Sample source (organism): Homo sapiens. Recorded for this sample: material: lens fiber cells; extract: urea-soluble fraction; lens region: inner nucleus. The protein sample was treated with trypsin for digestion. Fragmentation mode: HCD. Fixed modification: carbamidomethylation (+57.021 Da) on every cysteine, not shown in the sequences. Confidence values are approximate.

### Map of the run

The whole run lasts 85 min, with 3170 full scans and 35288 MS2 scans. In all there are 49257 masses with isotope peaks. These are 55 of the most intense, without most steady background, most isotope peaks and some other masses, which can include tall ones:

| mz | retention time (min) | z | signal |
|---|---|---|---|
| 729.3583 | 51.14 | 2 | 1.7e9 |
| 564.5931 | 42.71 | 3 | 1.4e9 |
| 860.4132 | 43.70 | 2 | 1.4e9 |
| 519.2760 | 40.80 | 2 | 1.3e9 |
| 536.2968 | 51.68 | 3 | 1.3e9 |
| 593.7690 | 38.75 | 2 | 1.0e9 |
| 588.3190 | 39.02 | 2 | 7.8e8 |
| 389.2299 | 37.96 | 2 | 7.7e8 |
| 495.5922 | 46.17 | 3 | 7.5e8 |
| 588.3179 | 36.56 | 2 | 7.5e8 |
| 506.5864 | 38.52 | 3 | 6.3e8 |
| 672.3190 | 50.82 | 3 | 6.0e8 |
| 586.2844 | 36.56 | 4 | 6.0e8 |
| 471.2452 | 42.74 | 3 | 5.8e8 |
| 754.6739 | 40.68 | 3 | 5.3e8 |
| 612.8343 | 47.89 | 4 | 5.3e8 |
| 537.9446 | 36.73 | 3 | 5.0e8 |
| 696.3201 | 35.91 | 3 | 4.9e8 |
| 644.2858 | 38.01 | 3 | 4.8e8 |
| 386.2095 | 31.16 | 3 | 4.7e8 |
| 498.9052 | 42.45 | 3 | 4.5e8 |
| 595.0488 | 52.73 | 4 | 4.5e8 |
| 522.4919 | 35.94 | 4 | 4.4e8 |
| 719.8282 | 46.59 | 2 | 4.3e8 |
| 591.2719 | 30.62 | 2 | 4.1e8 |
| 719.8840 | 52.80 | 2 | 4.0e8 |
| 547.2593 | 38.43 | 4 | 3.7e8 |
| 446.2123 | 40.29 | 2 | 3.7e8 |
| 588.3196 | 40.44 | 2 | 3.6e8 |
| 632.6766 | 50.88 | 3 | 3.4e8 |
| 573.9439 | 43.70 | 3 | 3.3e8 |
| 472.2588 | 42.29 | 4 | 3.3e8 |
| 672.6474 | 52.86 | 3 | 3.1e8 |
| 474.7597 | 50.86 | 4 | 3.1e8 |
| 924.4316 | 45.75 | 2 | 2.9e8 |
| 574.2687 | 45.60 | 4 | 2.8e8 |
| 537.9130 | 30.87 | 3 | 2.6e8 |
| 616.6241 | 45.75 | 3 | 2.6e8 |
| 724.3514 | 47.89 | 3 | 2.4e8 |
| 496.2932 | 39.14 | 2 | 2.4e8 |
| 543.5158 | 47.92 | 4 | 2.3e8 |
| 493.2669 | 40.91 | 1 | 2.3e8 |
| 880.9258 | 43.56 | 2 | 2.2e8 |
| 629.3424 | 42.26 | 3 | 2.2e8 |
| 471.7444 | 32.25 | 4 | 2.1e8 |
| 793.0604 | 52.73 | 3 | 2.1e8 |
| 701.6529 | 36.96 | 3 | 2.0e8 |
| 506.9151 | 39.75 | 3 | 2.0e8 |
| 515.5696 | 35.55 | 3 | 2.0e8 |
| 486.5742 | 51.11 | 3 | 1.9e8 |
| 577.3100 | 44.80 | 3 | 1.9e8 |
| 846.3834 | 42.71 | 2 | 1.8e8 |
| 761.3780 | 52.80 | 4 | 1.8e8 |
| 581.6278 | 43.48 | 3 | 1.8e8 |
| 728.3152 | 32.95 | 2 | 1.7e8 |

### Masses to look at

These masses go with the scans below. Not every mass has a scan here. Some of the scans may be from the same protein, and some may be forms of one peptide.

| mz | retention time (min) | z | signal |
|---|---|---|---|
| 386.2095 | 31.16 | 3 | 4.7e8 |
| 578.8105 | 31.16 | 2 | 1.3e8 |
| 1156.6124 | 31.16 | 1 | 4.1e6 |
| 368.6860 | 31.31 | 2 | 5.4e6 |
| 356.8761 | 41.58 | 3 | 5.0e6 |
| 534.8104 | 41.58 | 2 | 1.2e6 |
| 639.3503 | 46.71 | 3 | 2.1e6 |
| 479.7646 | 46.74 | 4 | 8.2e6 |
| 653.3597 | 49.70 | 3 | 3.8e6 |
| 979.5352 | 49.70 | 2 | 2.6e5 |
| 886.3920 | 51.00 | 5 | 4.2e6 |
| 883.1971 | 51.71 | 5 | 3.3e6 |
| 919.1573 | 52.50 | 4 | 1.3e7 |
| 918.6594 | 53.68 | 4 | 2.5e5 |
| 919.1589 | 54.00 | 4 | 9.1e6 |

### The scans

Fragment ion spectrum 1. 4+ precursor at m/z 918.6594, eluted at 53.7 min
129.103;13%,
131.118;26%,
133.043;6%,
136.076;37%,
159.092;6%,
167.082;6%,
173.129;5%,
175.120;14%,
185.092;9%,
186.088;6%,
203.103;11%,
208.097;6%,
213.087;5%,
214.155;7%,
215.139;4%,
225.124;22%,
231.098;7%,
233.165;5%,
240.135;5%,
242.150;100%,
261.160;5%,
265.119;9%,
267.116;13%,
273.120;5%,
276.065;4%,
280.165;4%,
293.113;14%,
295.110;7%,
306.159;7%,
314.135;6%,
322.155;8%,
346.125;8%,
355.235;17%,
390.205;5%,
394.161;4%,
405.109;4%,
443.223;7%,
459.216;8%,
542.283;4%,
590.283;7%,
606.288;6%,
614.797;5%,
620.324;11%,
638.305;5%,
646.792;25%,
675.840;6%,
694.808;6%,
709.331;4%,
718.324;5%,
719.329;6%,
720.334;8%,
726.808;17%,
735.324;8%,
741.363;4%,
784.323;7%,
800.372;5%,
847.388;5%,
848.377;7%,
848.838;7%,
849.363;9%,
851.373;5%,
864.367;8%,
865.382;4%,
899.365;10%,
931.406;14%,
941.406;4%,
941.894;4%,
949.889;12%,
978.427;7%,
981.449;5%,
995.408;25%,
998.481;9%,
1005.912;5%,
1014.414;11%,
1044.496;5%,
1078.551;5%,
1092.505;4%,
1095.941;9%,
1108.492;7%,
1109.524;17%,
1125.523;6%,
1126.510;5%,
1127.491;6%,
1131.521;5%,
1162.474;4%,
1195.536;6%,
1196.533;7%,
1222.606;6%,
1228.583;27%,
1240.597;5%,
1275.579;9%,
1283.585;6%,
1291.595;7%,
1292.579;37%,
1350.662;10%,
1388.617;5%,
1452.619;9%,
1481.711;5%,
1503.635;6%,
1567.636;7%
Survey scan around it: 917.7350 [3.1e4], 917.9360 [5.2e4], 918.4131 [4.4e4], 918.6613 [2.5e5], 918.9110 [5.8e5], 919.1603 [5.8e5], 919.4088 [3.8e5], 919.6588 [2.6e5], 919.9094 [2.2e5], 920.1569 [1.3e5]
Assignments:
y1	175.120
y2	322.155
y3	459.216
y4	606.288
y5	735.324
y6	864.367
y7	995.408
y8	1108.492
y9	1195.536
y10	1292.579
y10^2	646.792
y11	1452.619
y11^2	726.808
y12	1567.636
y12^2	784.323
y13^2	848.838
y14^2	899.365
y15^2	949.889
y16^2	1014.414
y17^2	1095.941
b2	242.150
b3	355.235
b9	1078.551
b11	1222.606
b12	1350.662
b12^2	675.840
b13	1481.711
b13^2	741.363
y4-CH4SO	542.283
y6-CH4SO	800.372
y7-CH4SO	931.406
y8-CH4SO	1044.496
y9-CH4SO	1131.521
y10-CH4SO	1228.583
y10-CH4SO^2	614.797
y11-CH4SO	1388.617
y11-CH4SO^2	694.808
y12-CH4SO	1503.635
b2-NH3	225.124
a2	214.155
int(PS-H2O)	167.082
int(PS)	185.092
int(GQ)	186.088
int(TT)	203.103
int(ET-H2O)	213.087
int(ET)	231.098
int(IF-CO)	233.165
int(IF)	261.160
int(YE-CO)	265.119
int(MY-CO)	267.116
int(SGQ)	273.120
int(DC)	276.065
int(YE)	293.113
int(MY)	295.110
int(TED)	346.125
int(IFE)	390.205
int(YET)	394.161
int(EDC)	405.109
imm. C(cam)	133.043
imm. Y	136.076
y9 M+1	1196.533
Likeliest peptide: IQIFEKGDFSGQMYETTEDCPSIMEQ[Deamidated]FHM[Oxidation]R
Confidence: tentative, 60%
Not ruled out: IQIFEKGDFSGQMYETTEDCPSIM[Oxidation]EQ[Deamidated]FHMR (doubtful, 25%); IQIFEKGDFSGQMYETTEDCPSIMEQ[Deamidated]FH[Oxidation]MR (doubtful, 10%)

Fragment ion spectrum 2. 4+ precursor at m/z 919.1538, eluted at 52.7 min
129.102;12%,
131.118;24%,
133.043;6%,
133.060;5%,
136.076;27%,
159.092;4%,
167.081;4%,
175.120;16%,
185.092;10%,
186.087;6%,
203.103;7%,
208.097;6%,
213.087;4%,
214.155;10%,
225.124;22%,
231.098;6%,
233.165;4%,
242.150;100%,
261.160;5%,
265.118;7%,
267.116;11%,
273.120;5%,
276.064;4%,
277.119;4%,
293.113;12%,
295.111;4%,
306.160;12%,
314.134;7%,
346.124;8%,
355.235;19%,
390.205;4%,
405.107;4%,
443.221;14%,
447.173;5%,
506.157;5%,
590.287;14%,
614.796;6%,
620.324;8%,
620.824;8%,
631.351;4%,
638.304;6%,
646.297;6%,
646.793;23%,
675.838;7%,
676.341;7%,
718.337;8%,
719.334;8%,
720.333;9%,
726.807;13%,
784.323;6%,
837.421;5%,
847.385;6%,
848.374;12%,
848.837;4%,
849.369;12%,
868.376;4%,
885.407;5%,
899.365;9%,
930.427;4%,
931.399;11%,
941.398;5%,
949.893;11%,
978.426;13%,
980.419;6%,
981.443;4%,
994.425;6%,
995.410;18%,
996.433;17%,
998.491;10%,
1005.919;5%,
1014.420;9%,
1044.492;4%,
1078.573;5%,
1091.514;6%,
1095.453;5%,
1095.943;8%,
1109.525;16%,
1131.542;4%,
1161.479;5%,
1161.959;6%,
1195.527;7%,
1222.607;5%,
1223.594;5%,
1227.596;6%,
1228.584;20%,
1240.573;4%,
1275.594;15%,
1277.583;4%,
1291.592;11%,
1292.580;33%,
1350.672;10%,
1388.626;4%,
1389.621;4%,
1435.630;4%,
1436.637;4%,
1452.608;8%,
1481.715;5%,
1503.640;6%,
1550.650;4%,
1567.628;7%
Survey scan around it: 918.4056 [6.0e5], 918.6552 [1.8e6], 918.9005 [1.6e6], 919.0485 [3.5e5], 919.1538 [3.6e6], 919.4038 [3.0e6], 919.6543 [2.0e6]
Assignments:
y1	175.120
y2	306.160
y3	443.221
y4	590.287
y5	718.337
y6	847.385
y7	978.426
y8	1091.514
y10	1275.594
y10^2	638.304
y11	1435.630
y12	1550.650
y15^2	941.398
y16^2	1005.919
b2	242.150
b3	355.235
b5	631.351
b9	1078.573
b11	1222.607
b12	1350.672
b12^2	675.838
b2-NH3	225.124
a2	214.155
int(SGQ)	273.120
int(TED)	346.124
int(IFE)	390.205
int(EDC)	405.107
int(TTED)	447.173
int(TEDC)	506.157
imm. C(cam)	133.043
imm. Y	136.076
b12^2 M+1	676.341
y5 M+1	719.334
y5 M+2	720.333
y11 M+1	1436.637
Likeliest peptide: IQIFEKGDFSGQM[Oxidation]YETTEDCPSIMEQFHMR via the M+3 peak
Confidence: fairly confident, 95%
Not ruled out: n/a

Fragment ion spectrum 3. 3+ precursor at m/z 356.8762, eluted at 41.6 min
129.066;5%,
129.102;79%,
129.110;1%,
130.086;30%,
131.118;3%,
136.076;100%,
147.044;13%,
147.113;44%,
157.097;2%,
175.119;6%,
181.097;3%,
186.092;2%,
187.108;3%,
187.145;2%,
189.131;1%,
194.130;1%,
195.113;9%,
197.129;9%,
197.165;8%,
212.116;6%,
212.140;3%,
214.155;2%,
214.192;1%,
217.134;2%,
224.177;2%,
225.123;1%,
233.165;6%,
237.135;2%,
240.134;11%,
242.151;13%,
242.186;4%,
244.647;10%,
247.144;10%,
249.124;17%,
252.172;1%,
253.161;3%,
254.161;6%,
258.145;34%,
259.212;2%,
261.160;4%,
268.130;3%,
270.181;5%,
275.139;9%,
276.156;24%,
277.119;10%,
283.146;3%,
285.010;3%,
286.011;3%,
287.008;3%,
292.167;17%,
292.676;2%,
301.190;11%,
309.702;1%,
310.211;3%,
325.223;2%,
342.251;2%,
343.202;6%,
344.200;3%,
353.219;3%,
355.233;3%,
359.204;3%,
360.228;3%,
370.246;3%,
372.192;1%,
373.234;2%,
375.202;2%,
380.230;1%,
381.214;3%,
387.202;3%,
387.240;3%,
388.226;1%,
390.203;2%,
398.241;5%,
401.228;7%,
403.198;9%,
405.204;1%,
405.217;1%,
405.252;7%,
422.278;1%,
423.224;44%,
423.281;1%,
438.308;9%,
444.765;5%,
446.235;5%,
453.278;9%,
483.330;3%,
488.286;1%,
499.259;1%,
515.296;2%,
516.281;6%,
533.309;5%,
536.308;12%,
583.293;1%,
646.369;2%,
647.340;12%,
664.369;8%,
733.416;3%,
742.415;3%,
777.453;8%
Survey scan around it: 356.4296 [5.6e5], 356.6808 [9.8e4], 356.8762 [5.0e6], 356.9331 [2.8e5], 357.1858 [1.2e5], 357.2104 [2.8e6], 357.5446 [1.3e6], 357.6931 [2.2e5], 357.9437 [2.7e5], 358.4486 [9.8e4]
Assignments:
y1	147.113
y2	276.156
y3	423.224
y3^2	212.116
y4	536.308
y5	664.369
y6	777.453
y7^2	453.278
b2	292.167
b3	405.252
b4	533.309
y1-H2O	129.102
y1-NH3	130.086
y2-H2O	258.145
y3-H2O	405.217
y5-NH3	647.340
y7-NH3^2	444.765
b2-NH3	275.139
b3-H2O	387.240
b3-NH3	388.226
b4-H2O	515.296
b4-NH3	516.281
int(IQ-CO)	214.155
int(KI-CO)	214.192
int(IF-CO)	233.165
int(IQ)	242.151
int(KI)	242.186
int(FE-CO)	249.124
int(IF)	261.160
int(FE)	277.119
int(IQI)	355.233
int(KIQ)	370.246
int(IFE-H2O)	372.192
int(IFE)	390.203
int(KIQI)	483.330
imm. Y	136.076
Likeliest peptide: YKIQIFEK
Confidence: confident, 99%
Not ruled out: n/a

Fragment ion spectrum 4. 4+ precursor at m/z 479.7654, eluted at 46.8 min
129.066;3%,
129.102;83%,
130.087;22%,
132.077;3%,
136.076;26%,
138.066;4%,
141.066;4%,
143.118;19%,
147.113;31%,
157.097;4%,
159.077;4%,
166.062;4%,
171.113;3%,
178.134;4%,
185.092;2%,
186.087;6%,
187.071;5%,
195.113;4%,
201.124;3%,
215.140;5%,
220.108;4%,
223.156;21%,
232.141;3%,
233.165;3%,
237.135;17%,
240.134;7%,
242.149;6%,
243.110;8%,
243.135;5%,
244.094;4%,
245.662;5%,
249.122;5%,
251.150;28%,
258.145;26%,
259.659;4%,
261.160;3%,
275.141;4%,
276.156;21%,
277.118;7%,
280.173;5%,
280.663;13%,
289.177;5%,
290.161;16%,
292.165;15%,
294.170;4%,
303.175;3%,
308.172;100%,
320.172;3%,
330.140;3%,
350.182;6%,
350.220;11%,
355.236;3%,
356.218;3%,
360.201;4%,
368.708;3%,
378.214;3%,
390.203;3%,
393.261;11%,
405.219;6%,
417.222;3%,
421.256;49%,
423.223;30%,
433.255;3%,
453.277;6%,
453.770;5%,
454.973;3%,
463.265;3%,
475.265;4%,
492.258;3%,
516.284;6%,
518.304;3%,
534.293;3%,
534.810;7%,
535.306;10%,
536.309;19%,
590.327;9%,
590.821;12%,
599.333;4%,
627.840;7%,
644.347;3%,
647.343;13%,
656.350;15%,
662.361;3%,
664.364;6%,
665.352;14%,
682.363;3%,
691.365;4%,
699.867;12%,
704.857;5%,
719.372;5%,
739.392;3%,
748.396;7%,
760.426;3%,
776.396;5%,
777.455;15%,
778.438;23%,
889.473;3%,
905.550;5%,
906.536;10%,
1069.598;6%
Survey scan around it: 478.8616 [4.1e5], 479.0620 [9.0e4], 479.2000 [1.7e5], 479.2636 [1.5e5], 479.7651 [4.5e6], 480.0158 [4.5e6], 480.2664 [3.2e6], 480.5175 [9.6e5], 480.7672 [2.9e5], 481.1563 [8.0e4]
Against scan 3, this peptide measures about 847.43 Da heavier. Shared peaks include that scan's y1, y2, y3 and y4.
Assignments:
y1	147.113
y2	276.156
y3	423.223
y4	536.309
y5	665.352
y6	778.438
y7	906.536
y7^2	453.770
y8	1069.598
y8^2	535.306
y9^2	599.333
y10^2	627.840
y11^2	656.350
y12^2	699.867
y13^2	748.396
b2	171.113
b3	308.172
b4	421.256
b5	518.304
b5^2	259.659
b6^2	303.175
b7	662.361
b8^2	360.201
y1-H2O	129.102
y1-NH3	130.087
y2-H2O	258.145
y3-H2O	405.219
y5-H2O	647.343
y6-H2O	760.426
y9-H2O^2	590.327
y9-NH3^2	590.821
y12-NH3^2	691.365
y13-H2O^2	739.392
b3-H2O	290.161
b6-H2O^2	294.170
b7-H2O	644.347
b13-NH3^2	682.363
a2	143.118
a3	280.173
a4	393.261
precursor-H2O^4	475.265
int(PS-CO)	157.097
int(PS)	185.092
int(GQ)	186.087
int(IQ[Deamidated]-CO)	215.140
int(HL-CO)	223.156
int(IF-CO)	233.165
int(VH)	237.135
int(GGQ)	243.110
int(IQ[Deamidated])	243.135
int(FE-CO)	249.122
int(HL)	251.150
int(IF)	261.160
int(FE)	277.118
int(YK)	292.165
int(SGGQ)	330.140
int(VHL)	350.220
int(IQ[Deamidated]I)	356.218
int(Q[Deamidated]IF)	390.203
int(YKIQ[Deamidated])	534.293
imm. Y	136.076
Likeliest peptide: AVHLPSGGQYKIQ[Deamidated]IFEK
Confidence: leaning, 80%
Not ruled out: AVHLPSGGQ[Deamidated]YKIQIFEK (doubtful, 15%)

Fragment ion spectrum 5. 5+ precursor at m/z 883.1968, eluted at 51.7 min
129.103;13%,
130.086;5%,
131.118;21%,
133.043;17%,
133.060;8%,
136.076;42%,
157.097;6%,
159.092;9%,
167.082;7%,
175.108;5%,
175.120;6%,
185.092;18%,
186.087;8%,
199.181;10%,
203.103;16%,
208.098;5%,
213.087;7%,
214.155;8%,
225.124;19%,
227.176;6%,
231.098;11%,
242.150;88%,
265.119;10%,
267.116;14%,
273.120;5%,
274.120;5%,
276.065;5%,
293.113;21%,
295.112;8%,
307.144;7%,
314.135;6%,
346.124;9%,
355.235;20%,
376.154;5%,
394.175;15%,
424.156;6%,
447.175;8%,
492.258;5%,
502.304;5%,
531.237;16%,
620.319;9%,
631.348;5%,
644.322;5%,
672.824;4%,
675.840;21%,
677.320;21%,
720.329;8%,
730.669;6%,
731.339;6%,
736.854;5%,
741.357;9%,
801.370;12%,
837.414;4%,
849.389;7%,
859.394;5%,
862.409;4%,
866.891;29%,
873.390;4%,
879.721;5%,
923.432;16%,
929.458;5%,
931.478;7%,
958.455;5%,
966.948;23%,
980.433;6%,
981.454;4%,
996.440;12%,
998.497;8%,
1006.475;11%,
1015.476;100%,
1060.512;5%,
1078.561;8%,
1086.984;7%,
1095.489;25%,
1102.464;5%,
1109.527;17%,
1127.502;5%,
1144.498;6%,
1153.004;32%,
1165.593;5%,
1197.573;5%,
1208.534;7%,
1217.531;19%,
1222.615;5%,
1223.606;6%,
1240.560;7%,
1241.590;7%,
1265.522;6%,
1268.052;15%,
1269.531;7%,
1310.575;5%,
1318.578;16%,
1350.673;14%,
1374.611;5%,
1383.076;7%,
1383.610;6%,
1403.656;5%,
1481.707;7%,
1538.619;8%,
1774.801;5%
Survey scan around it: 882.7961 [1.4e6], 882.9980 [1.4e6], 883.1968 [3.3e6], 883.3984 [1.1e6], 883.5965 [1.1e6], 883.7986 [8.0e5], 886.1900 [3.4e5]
Assignments:
y2	307.144
y3	394.175
y4	531.237
y5	644.322
y7	929.458
y8	1060.512
y9	1197.573
y10^2	672.824
y11^2	736.854
y12^2	801.370
y13^2	866.891
y14^2	923.432
y15^2	966.948
y16^2	1015.476
y16^3	677.320
y17^2	1095.489
y17^3	730.669
y18^2	1153.004
y19^2	1217.531
y20^2	1268.052
y21^2	1318.578
b2	242.150
b3	355.235
b4	502.304
b5	631.348
b9	1078.561
b10	1165.593
b11	1222.615
b12	1350.673
b12^2	675.840
b13	1481.707
b13^2	741.357
y1-H2O	129.103
y1-NH3	130.086
y16-H2O^2	1006.475
y17-NH3^2	1086.984
y18-NH3^2	1144.498
y19-H2O^2	1208.534
b2-NH3	225.124
a2	214.155
int(PS-CO)	157.097
int(PS-H2O)	167.082
int(TT-CO)	175.108
int(PS)	185.092
int(GQ)	186.087
int(TT)	203.103
int(ET-H2O)	213.087
int(ET)	231.098
int(YE-CO)	265.119
int(MY-CO)	267.116
int(SGQ)	273.120
int(DC)	276.065
int(YE)	293.113
int(MY)	295.112
int(TED)	346.124
int(MYE)	424.156
int(TTED)	447.175
imm. C(cam)	133.043
imm. Y	136.076
Likeliest peptide: IQIFEKGDFSGQMYETTEDCPSIMEQFHMREIHSCK via the M+3 peak
Confidence: confident, 99%
Not ruled out: n/a

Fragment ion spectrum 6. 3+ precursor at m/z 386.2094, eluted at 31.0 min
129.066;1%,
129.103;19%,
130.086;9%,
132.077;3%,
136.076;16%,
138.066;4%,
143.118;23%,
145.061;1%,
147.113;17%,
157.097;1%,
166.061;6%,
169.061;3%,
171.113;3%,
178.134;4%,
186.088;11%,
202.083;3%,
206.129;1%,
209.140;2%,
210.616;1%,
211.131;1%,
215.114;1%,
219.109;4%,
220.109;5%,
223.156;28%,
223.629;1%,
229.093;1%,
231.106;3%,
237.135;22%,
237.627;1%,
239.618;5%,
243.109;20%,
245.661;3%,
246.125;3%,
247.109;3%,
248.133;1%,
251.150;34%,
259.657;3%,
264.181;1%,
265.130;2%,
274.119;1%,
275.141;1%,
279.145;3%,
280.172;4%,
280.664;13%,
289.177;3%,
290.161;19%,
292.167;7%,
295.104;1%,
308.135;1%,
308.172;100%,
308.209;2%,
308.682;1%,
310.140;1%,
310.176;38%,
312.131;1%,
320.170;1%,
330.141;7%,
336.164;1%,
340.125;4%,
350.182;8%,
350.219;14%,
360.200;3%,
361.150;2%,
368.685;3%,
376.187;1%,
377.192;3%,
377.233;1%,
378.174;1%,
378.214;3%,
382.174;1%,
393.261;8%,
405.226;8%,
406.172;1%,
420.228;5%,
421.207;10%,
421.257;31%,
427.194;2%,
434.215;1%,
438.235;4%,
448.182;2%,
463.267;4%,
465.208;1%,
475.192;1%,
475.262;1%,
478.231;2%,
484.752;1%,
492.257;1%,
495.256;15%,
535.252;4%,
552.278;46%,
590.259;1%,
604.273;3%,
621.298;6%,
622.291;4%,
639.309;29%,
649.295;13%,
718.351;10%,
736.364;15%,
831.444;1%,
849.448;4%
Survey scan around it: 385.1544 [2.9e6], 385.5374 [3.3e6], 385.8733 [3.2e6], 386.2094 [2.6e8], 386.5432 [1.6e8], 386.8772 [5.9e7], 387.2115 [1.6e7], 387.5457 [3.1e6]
Assignments:
y1	147.113
y2	310.176
y3	438.235
y4	495.256
y4^2	248.133
y5	552.278
y6	639.309
y7	736.364
y7^2	368.685
y8	849.448
b2	171.113
b3	308.172
b4	421.257
b4^2	211.131
b5^2	259.657
y1-H2O	129.103
y1-NH3	130.086
y2-H2O	292.167
y3-H2O	420.228
y3-NH3	421.207
y4-NH3	478.231
y4-NH3^2	239.618
y5-NH3	535.252
y6-H2O	621.298
y7-H2O	718.351
y8-H2O	831.444
y9-H2O^2	484.752
b3-H2O	290.161
a2	143.118
a4	393.261
int(SG)	145.061
int(GQ)	186.088
int(SGG)	202.083
int(VH-CO)	209.140
int(HL-CO)	223.156
int(VH)	237.135
int(GGQ)	243.109
int(HL)	251.150
int(SGGQ)	330.141
int(VHL)	350.219
int(GGQY)	406.172
int(PSGGQ)	427.194
int(PSGGQY)	590.259
imm. Y	136.076
Likeliest peptide: AVHLPSGGQYK
Confidence: confident, 99%
Not ruled out: n/a

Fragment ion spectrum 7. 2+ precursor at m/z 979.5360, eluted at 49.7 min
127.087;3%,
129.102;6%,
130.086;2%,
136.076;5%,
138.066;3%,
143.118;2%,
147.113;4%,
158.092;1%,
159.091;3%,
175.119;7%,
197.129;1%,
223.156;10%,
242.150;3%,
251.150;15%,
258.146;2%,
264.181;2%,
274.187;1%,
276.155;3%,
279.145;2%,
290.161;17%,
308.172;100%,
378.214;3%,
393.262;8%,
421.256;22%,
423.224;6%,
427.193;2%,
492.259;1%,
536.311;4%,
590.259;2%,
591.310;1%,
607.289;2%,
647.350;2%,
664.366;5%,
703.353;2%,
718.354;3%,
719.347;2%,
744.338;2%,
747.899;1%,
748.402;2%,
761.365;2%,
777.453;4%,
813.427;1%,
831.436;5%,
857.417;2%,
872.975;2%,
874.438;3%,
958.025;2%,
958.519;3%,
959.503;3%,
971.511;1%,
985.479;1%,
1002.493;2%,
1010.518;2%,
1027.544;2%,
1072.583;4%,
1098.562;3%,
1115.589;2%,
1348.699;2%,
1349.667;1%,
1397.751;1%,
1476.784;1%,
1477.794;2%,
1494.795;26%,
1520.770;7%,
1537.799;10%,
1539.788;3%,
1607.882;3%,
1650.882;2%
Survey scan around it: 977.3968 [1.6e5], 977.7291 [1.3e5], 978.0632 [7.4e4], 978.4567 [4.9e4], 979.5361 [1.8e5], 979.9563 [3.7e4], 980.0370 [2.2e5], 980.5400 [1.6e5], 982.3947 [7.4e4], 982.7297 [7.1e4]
Relative to scan 6, this peptide measures about 801.45 Da heavier. Recurring here: that scan's b3, b4 and y1. Moved by the same mass: that scan's y7 to 1537.799 (y13 here), y8 to 1650.882 (y14 here).
Assignments:
y1	147.113
y2	276.155
y3	423.224
y4	536.311
y5	664.366
y6	777.453
y13	1537.799
y14	1650.882
b3	308.172
b4	421.256
b10	1010.518
b11^2	591.310
y1-H2O	129.102
y1-NH3	130.086
y2-H2O	258.146
y13-NH3	1520.770
b3-H2O	290.161
a2	143.118
a4	393.262
int(HL-CO)	223.156
int(IQ)	242.150
int(HL)	251.150
int(PSGGQ)	427.193
int(PSGGQY)	590.259
imm. Y	136.076
Likeliest peptide: AVHLPSGGQYK[Carbamyl]IQIFEK
Confidence: fairly confident, 85%
Not ruled out: n/a

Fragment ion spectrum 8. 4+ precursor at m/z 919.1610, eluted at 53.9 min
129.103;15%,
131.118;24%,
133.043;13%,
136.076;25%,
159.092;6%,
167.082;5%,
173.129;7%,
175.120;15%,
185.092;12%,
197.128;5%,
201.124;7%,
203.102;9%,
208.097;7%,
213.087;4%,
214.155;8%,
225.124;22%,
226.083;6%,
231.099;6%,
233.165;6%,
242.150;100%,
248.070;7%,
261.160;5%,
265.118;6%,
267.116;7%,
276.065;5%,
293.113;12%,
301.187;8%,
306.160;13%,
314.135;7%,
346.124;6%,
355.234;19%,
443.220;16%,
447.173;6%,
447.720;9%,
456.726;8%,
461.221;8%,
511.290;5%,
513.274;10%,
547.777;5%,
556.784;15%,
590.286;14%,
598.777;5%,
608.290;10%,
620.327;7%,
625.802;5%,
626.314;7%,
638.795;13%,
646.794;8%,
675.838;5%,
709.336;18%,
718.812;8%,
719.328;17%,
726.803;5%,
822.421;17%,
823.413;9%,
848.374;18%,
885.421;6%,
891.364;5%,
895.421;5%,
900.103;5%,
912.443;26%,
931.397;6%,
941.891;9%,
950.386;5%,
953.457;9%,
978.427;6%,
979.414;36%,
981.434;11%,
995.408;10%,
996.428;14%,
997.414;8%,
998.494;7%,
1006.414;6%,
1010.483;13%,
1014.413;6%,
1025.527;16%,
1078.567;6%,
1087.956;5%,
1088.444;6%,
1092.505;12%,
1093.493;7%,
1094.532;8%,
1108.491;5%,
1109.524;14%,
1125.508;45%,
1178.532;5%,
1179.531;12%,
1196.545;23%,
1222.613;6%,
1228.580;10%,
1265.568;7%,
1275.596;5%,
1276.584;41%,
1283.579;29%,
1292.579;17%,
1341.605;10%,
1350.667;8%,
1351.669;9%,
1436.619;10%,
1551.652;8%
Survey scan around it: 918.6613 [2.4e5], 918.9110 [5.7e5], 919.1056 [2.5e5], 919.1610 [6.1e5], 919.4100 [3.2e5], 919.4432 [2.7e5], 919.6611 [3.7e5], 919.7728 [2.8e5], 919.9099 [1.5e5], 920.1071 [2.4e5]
Assignments:
y1	175.120
y2	306.160
y3	443.220
y4	590.286
y5	719.328
y6	848.374
y7	979.414
y8	1092.505
y9	1179.531
y10	1276.584
y10^2	638.795
y11	1436.619
y11^2	718.812
y12	1551.652
y14^2	891.364
y15^2	941.891
y16^2	1006.414
y17^2	1087.956
y25^3	1014.413
b2	242.150
b3	355.234
b9	1078.567
b11	1222.613
b12	1350.667
b12^2	675.838
b15^2	895.421
y16-H2O^2	997.414
b2-NH3	225.124
a2	214.155
int(PS-H2O)	167.082
int(SI-CO)	173.129
int(PS)	185.092
int(SI)	201.124
int(TT)	203.102
int(ET-H2O)	213.087
int(ET)	231.099
int(IF-CO)	233.165
int(DC-CO)	248.070
int(IF)	261.160
int(YE-CO)	265.118
int(DC)	276.065
int(YE)	293.113
int(TED)	346.124
int(TTED)	447.173
imm. C(cam)	133.043
imm. Y	136.076
b12 M+1	1351.669
Likeliest peptide: IQIFEKGDFSGQM[Oxidation]YETTEDCPSIMEQ[Deamidated]FHMR via the M+2 peak
Confidence: fairly confident, 90%
Not ruled out: n/a

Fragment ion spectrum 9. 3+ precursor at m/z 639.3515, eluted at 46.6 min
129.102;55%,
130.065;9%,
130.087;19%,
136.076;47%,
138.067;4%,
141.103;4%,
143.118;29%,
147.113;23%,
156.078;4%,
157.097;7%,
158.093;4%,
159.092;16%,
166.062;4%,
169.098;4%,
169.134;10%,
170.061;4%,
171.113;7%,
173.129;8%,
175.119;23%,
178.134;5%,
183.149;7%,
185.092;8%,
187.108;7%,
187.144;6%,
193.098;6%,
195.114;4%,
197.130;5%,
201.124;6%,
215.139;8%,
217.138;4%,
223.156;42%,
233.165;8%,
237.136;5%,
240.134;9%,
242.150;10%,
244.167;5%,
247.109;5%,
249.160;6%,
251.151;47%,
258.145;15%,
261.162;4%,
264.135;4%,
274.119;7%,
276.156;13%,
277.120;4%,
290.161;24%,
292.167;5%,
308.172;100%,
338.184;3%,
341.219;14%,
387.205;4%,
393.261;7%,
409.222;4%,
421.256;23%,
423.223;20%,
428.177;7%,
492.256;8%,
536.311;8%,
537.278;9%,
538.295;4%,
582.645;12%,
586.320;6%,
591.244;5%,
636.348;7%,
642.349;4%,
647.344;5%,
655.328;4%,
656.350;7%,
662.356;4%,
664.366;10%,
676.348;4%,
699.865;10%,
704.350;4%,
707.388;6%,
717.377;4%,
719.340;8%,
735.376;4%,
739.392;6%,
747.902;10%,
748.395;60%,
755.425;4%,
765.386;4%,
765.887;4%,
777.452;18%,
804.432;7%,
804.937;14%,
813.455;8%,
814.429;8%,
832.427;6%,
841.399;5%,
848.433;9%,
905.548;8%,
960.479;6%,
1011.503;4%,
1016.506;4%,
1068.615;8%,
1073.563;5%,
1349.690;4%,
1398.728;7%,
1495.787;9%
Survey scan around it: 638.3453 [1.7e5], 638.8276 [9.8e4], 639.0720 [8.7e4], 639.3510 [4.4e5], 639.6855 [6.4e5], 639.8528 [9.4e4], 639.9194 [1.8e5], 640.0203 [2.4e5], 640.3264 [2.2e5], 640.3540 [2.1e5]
Compared with scan 7, this peptide measures about 42.02 Da lighter. The peaks in common include that scan's b3, b4, y1, y2, y3, y4, y5 and y6. Shifted by that mass: that scan's y13 to 1495.787.
Assignments:
y1	147.113
y2	276.156
y3	423.223
y4	536.311
y5	664.366
y6	777.452
y7	905.548
y8	1068.615
y11^2	656.350
y12	1398.728
y12^2	699.865
y13	1495.787
y13^2	748.395
y14^2	804.937
y15^3	582.645
b2	171.113
b3	308.172
b4	421.256
b7	662.356
b9	848.433
b10	1011.503
y1-H2O	129.102
y1-NH3	130.087
y2-H2O	258.145
y5-NH3	647.344
y13-H2O^2	739.392
b3-H2O	290.161
a2	143.118
a4	393.261
int(PS-CO)	157.097
int(PS)	185.092
int(HL-CO)	223.156
int(IF-CO)	233.165
int(VH)	237.136
int(IQ)	242.150
int(HL)	251.151
int(IF)	261.162
int(FE)	277.120
int(YK)	292.167
int(PSGGQ[Deamidated])	428.177
int(PSGGQ[Deamidated]Y)	591.244
imm. Y	136.076
Likeliest peptide: AVHLPSGGQ[Deamidated]YKIQIFEK
Confidence: fairly confident, 95%
Not ruled out: n/a

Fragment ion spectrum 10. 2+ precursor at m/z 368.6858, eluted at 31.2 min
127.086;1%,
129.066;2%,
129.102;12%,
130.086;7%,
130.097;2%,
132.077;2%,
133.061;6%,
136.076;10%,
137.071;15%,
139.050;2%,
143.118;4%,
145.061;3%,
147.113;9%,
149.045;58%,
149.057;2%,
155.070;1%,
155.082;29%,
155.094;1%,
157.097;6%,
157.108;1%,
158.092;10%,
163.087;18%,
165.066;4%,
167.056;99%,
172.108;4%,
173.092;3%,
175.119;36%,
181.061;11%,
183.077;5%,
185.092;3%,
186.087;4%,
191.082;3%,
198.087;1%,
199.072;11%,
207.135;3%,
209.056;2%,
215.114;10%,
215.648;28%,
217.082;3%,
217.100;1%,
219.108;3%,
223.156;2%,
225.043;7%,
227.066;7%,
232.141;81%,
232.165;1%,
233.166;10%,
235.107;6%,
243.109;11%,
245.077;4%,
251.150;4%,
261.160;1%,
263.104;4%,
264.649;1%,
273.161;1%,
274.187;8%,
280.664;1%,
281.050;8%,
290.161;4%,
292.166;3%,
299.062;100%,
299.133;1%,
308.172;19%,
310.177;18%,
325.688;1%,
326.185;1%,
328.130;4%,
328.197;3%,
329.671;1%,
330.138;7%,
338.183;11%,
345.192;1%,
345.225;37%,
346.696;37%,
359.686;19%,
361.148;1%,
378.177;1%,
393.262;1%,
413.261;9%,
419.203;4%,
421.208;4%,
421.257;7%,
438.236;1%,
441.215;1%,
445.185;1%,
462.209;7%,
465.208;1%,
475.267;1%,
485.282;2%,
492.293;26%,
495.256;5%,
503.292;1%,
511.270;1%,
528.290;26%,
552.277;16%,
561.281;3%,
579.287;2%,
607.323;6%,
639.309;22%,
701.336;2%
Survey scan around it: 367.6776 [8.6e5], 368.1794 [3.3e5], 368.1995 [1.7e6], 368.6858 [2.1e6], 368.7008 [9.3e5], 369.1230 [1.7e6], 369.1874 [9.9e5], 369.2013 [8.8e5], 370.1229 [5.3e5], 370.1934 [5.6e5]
Compared with scan 6, the neutral mass is about 420.25 Da lighter. Shared peaks include that scan's y1, y2, y3, y4, y5 and y6.
Assignments:
y1	147.113
y2	310.177
y3	438.236
y4	495.256
y5	552.277
y6	639.309
b2	185.092
b4	299.133
y1-H2O	129.102
y1-NH3	130.086
y2-H2O	292.166
y3-NH3	421.208
a2	157.097
imm. Y	136.076
Likeliest peptide: PSGGQYK
Confidence: fairly confident, 90%
Not ruled out: n/a

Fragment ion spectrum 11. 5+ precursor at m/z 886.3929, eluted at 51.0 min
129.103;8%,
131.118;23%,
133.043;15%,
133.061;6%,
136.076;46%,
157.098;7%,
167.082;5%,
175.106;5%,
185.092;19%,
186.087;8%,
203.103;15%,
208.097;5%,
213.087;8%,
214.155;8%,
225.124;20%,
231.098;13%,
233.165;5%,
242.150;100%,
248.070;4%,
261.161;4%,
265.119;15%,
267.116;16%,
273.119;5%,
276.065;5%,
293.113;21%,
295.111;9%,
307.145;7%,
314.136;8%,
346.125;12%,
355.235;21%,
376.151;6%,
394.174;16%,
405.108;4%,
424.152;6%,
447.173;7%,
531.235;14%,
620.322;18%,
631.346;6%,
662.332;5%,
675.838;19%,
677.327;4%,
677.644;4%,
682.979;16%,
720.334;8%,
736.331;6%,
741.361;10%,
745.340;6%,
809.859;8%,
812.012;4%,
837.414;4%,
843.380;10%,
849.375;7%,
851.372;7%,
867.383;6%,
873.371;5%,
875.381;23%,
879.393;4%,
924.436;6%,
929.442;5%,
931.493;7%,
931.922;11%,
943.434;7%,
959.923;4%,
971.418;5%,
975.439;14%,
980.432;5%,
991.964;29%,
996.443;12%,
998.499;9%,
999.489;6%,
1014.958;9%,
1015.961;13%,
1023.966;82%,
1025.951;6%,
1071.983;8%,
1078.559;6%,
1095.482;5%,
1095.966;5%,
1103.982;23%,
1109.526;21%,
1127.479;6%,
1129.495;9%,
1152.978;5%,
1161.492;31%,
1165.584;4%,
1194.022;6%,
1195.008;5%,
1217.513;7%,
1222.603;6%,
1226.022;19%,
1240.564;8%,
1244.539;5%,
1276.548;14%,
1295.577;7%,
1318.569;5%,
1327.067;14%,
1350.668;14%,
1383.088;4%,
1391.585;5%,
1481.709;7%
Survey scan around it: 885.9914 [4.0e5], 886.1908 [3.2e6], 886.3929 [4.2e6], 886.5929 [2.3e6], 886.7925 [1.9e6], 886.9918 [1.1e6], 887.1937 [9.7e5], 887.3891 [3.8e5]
Assignments:
y2	307.145
y3	394.174
y4	531.235
y11^2	745.340
y12^2	809.859
y13^2	875.381
y14^2	931.922
y15^2	975.439
y16^2	1023.966
y16^3	682.979
y17^2	1103.982
y17^3	736.331
y18^2	1161.492
y19^2	1226.022
y20^2	1276.548
y20^3	851.372
y21^2	1327.067
y22^2	1391.585
b2	242.150
b3	355.235
b5	631.346
b8	931.493
b9	1078.559
b10	1165.584
b11	1222.603
b12	1350.668
b12^2	675.838
b13	1481.709
b13^2	741.361
y1-H2O	129.103
y13-CH4SO^2	843.380
y15-CH4SO^2	943.434
y16-CH4SO^2	991.964
y16-H2O^2	1014.958
y17-CH4SO^2	1071.983
y18-CH4SO^2	1129.495
y18-NH3^2	1152.978
y19-CH4SO^2	1194.022
y19-NH3^2	1217.513
y20-CH4SO^2	1244.539
b2-NH3	225.124
a2	214.155
int(PS-CO)	157.098
int(PS-H2O)	167.082
int(TT-CO)	175.106
int(PS)	185.092
int(GQ)	186.087
int(TT)	203.103
int(ET-H2O)	213.087
int(ET)	231.098
int(IF-CO)	233.165
int(SC)	248.070
int(IF)	261.161
int(YE-CO)	265.119
int(MY-CO)	267.116
int(SGQ)	273.119
int(DC)	276.065
int(YE)	293.113
int(MY)	295.111
int(TED)	346.125
int(EDC)	405.108
int(MYE)	424.152
int(TTED)	447.173
imm. C(cam)	133.043
imm. Y	136.076
Likeliest peptide: IQIFEKGDFSGQMYETTEDCPSIMEQ[Deamidated]FHM[Oxidation]REIHSCK via the M+2 peak
Confidence: fairly confident, 90%
Not ruled out: n/a

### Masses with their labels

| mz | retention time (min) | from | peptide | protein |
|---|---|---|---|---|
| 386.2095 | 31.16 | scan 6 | AVHLPSGGQYK | CRYGS |
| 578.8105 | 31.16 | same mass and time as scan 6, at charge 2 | AVHLPSGGQYK | CRYGS |
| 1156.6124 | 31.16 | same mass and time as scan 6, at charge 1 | AVHLPSGGQYK | CRYGS |
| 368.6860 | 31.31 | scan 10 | PSGGQYK | CRYGS |
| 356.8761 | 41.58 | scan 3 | YKIQIFEK | CRYGS |
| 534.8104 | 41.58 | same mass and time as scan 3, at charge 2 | YKIQIFEK | CRYGS |
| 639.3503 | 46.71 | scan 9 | AVHLPSGGQ[Deamidated]YKIQIFEK | CRYGS |
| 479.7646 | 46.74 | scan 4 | AVHLPSGGQYKIQ[Deamidated]IFEK (site uncertain) | CRYGS |
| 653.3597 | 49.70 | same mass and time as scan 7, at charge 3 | AVHLPSGGQYK[Carbamyl]IQIFEK | CRYGS |
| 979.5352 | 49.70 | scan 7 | AVHLPSGGQYK[Carbamyl]IQIFEK | CRYGS |
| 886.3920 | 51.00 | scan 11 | IQIFEKGDFSGQMYETTEDCPSIMEQ[Deamidated]FHM[Oxidation]REIHSCK via the M+2 peak | CRYGS |
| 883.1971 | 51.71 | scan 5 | IQIFEKGDFSGQMYETTEDCPSIMEQFHMREIHSCK via the M+3 peak | CRYGS |
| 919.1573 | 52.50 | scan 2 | IQIFEKGDFSGQM[Oxidation]YETTEDCPSIMEQFHMR via the M+3 peak | CRYGS |
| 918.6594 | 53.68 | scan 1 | IQIFEKGDFSGQMYETTEDCPSIMEQ[Deamidated]FHM[Oxidation]R (site uncertain) | CRYGS |
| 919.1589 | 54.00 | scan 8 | IQIFEKGDFSGQM[Oxidation]YETTEDCPSIMEQ[Deamidated]FHMR via the M+2 peak | CRYGS |

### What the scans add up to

- Scans 1, 2, 3, 4, 5, 6, 7, 8, 9, 10 and 11: 6 peptides of Gamma-crystallin S (CRYGS, P22914). These scans cover residues 85-131 of its 178 residues.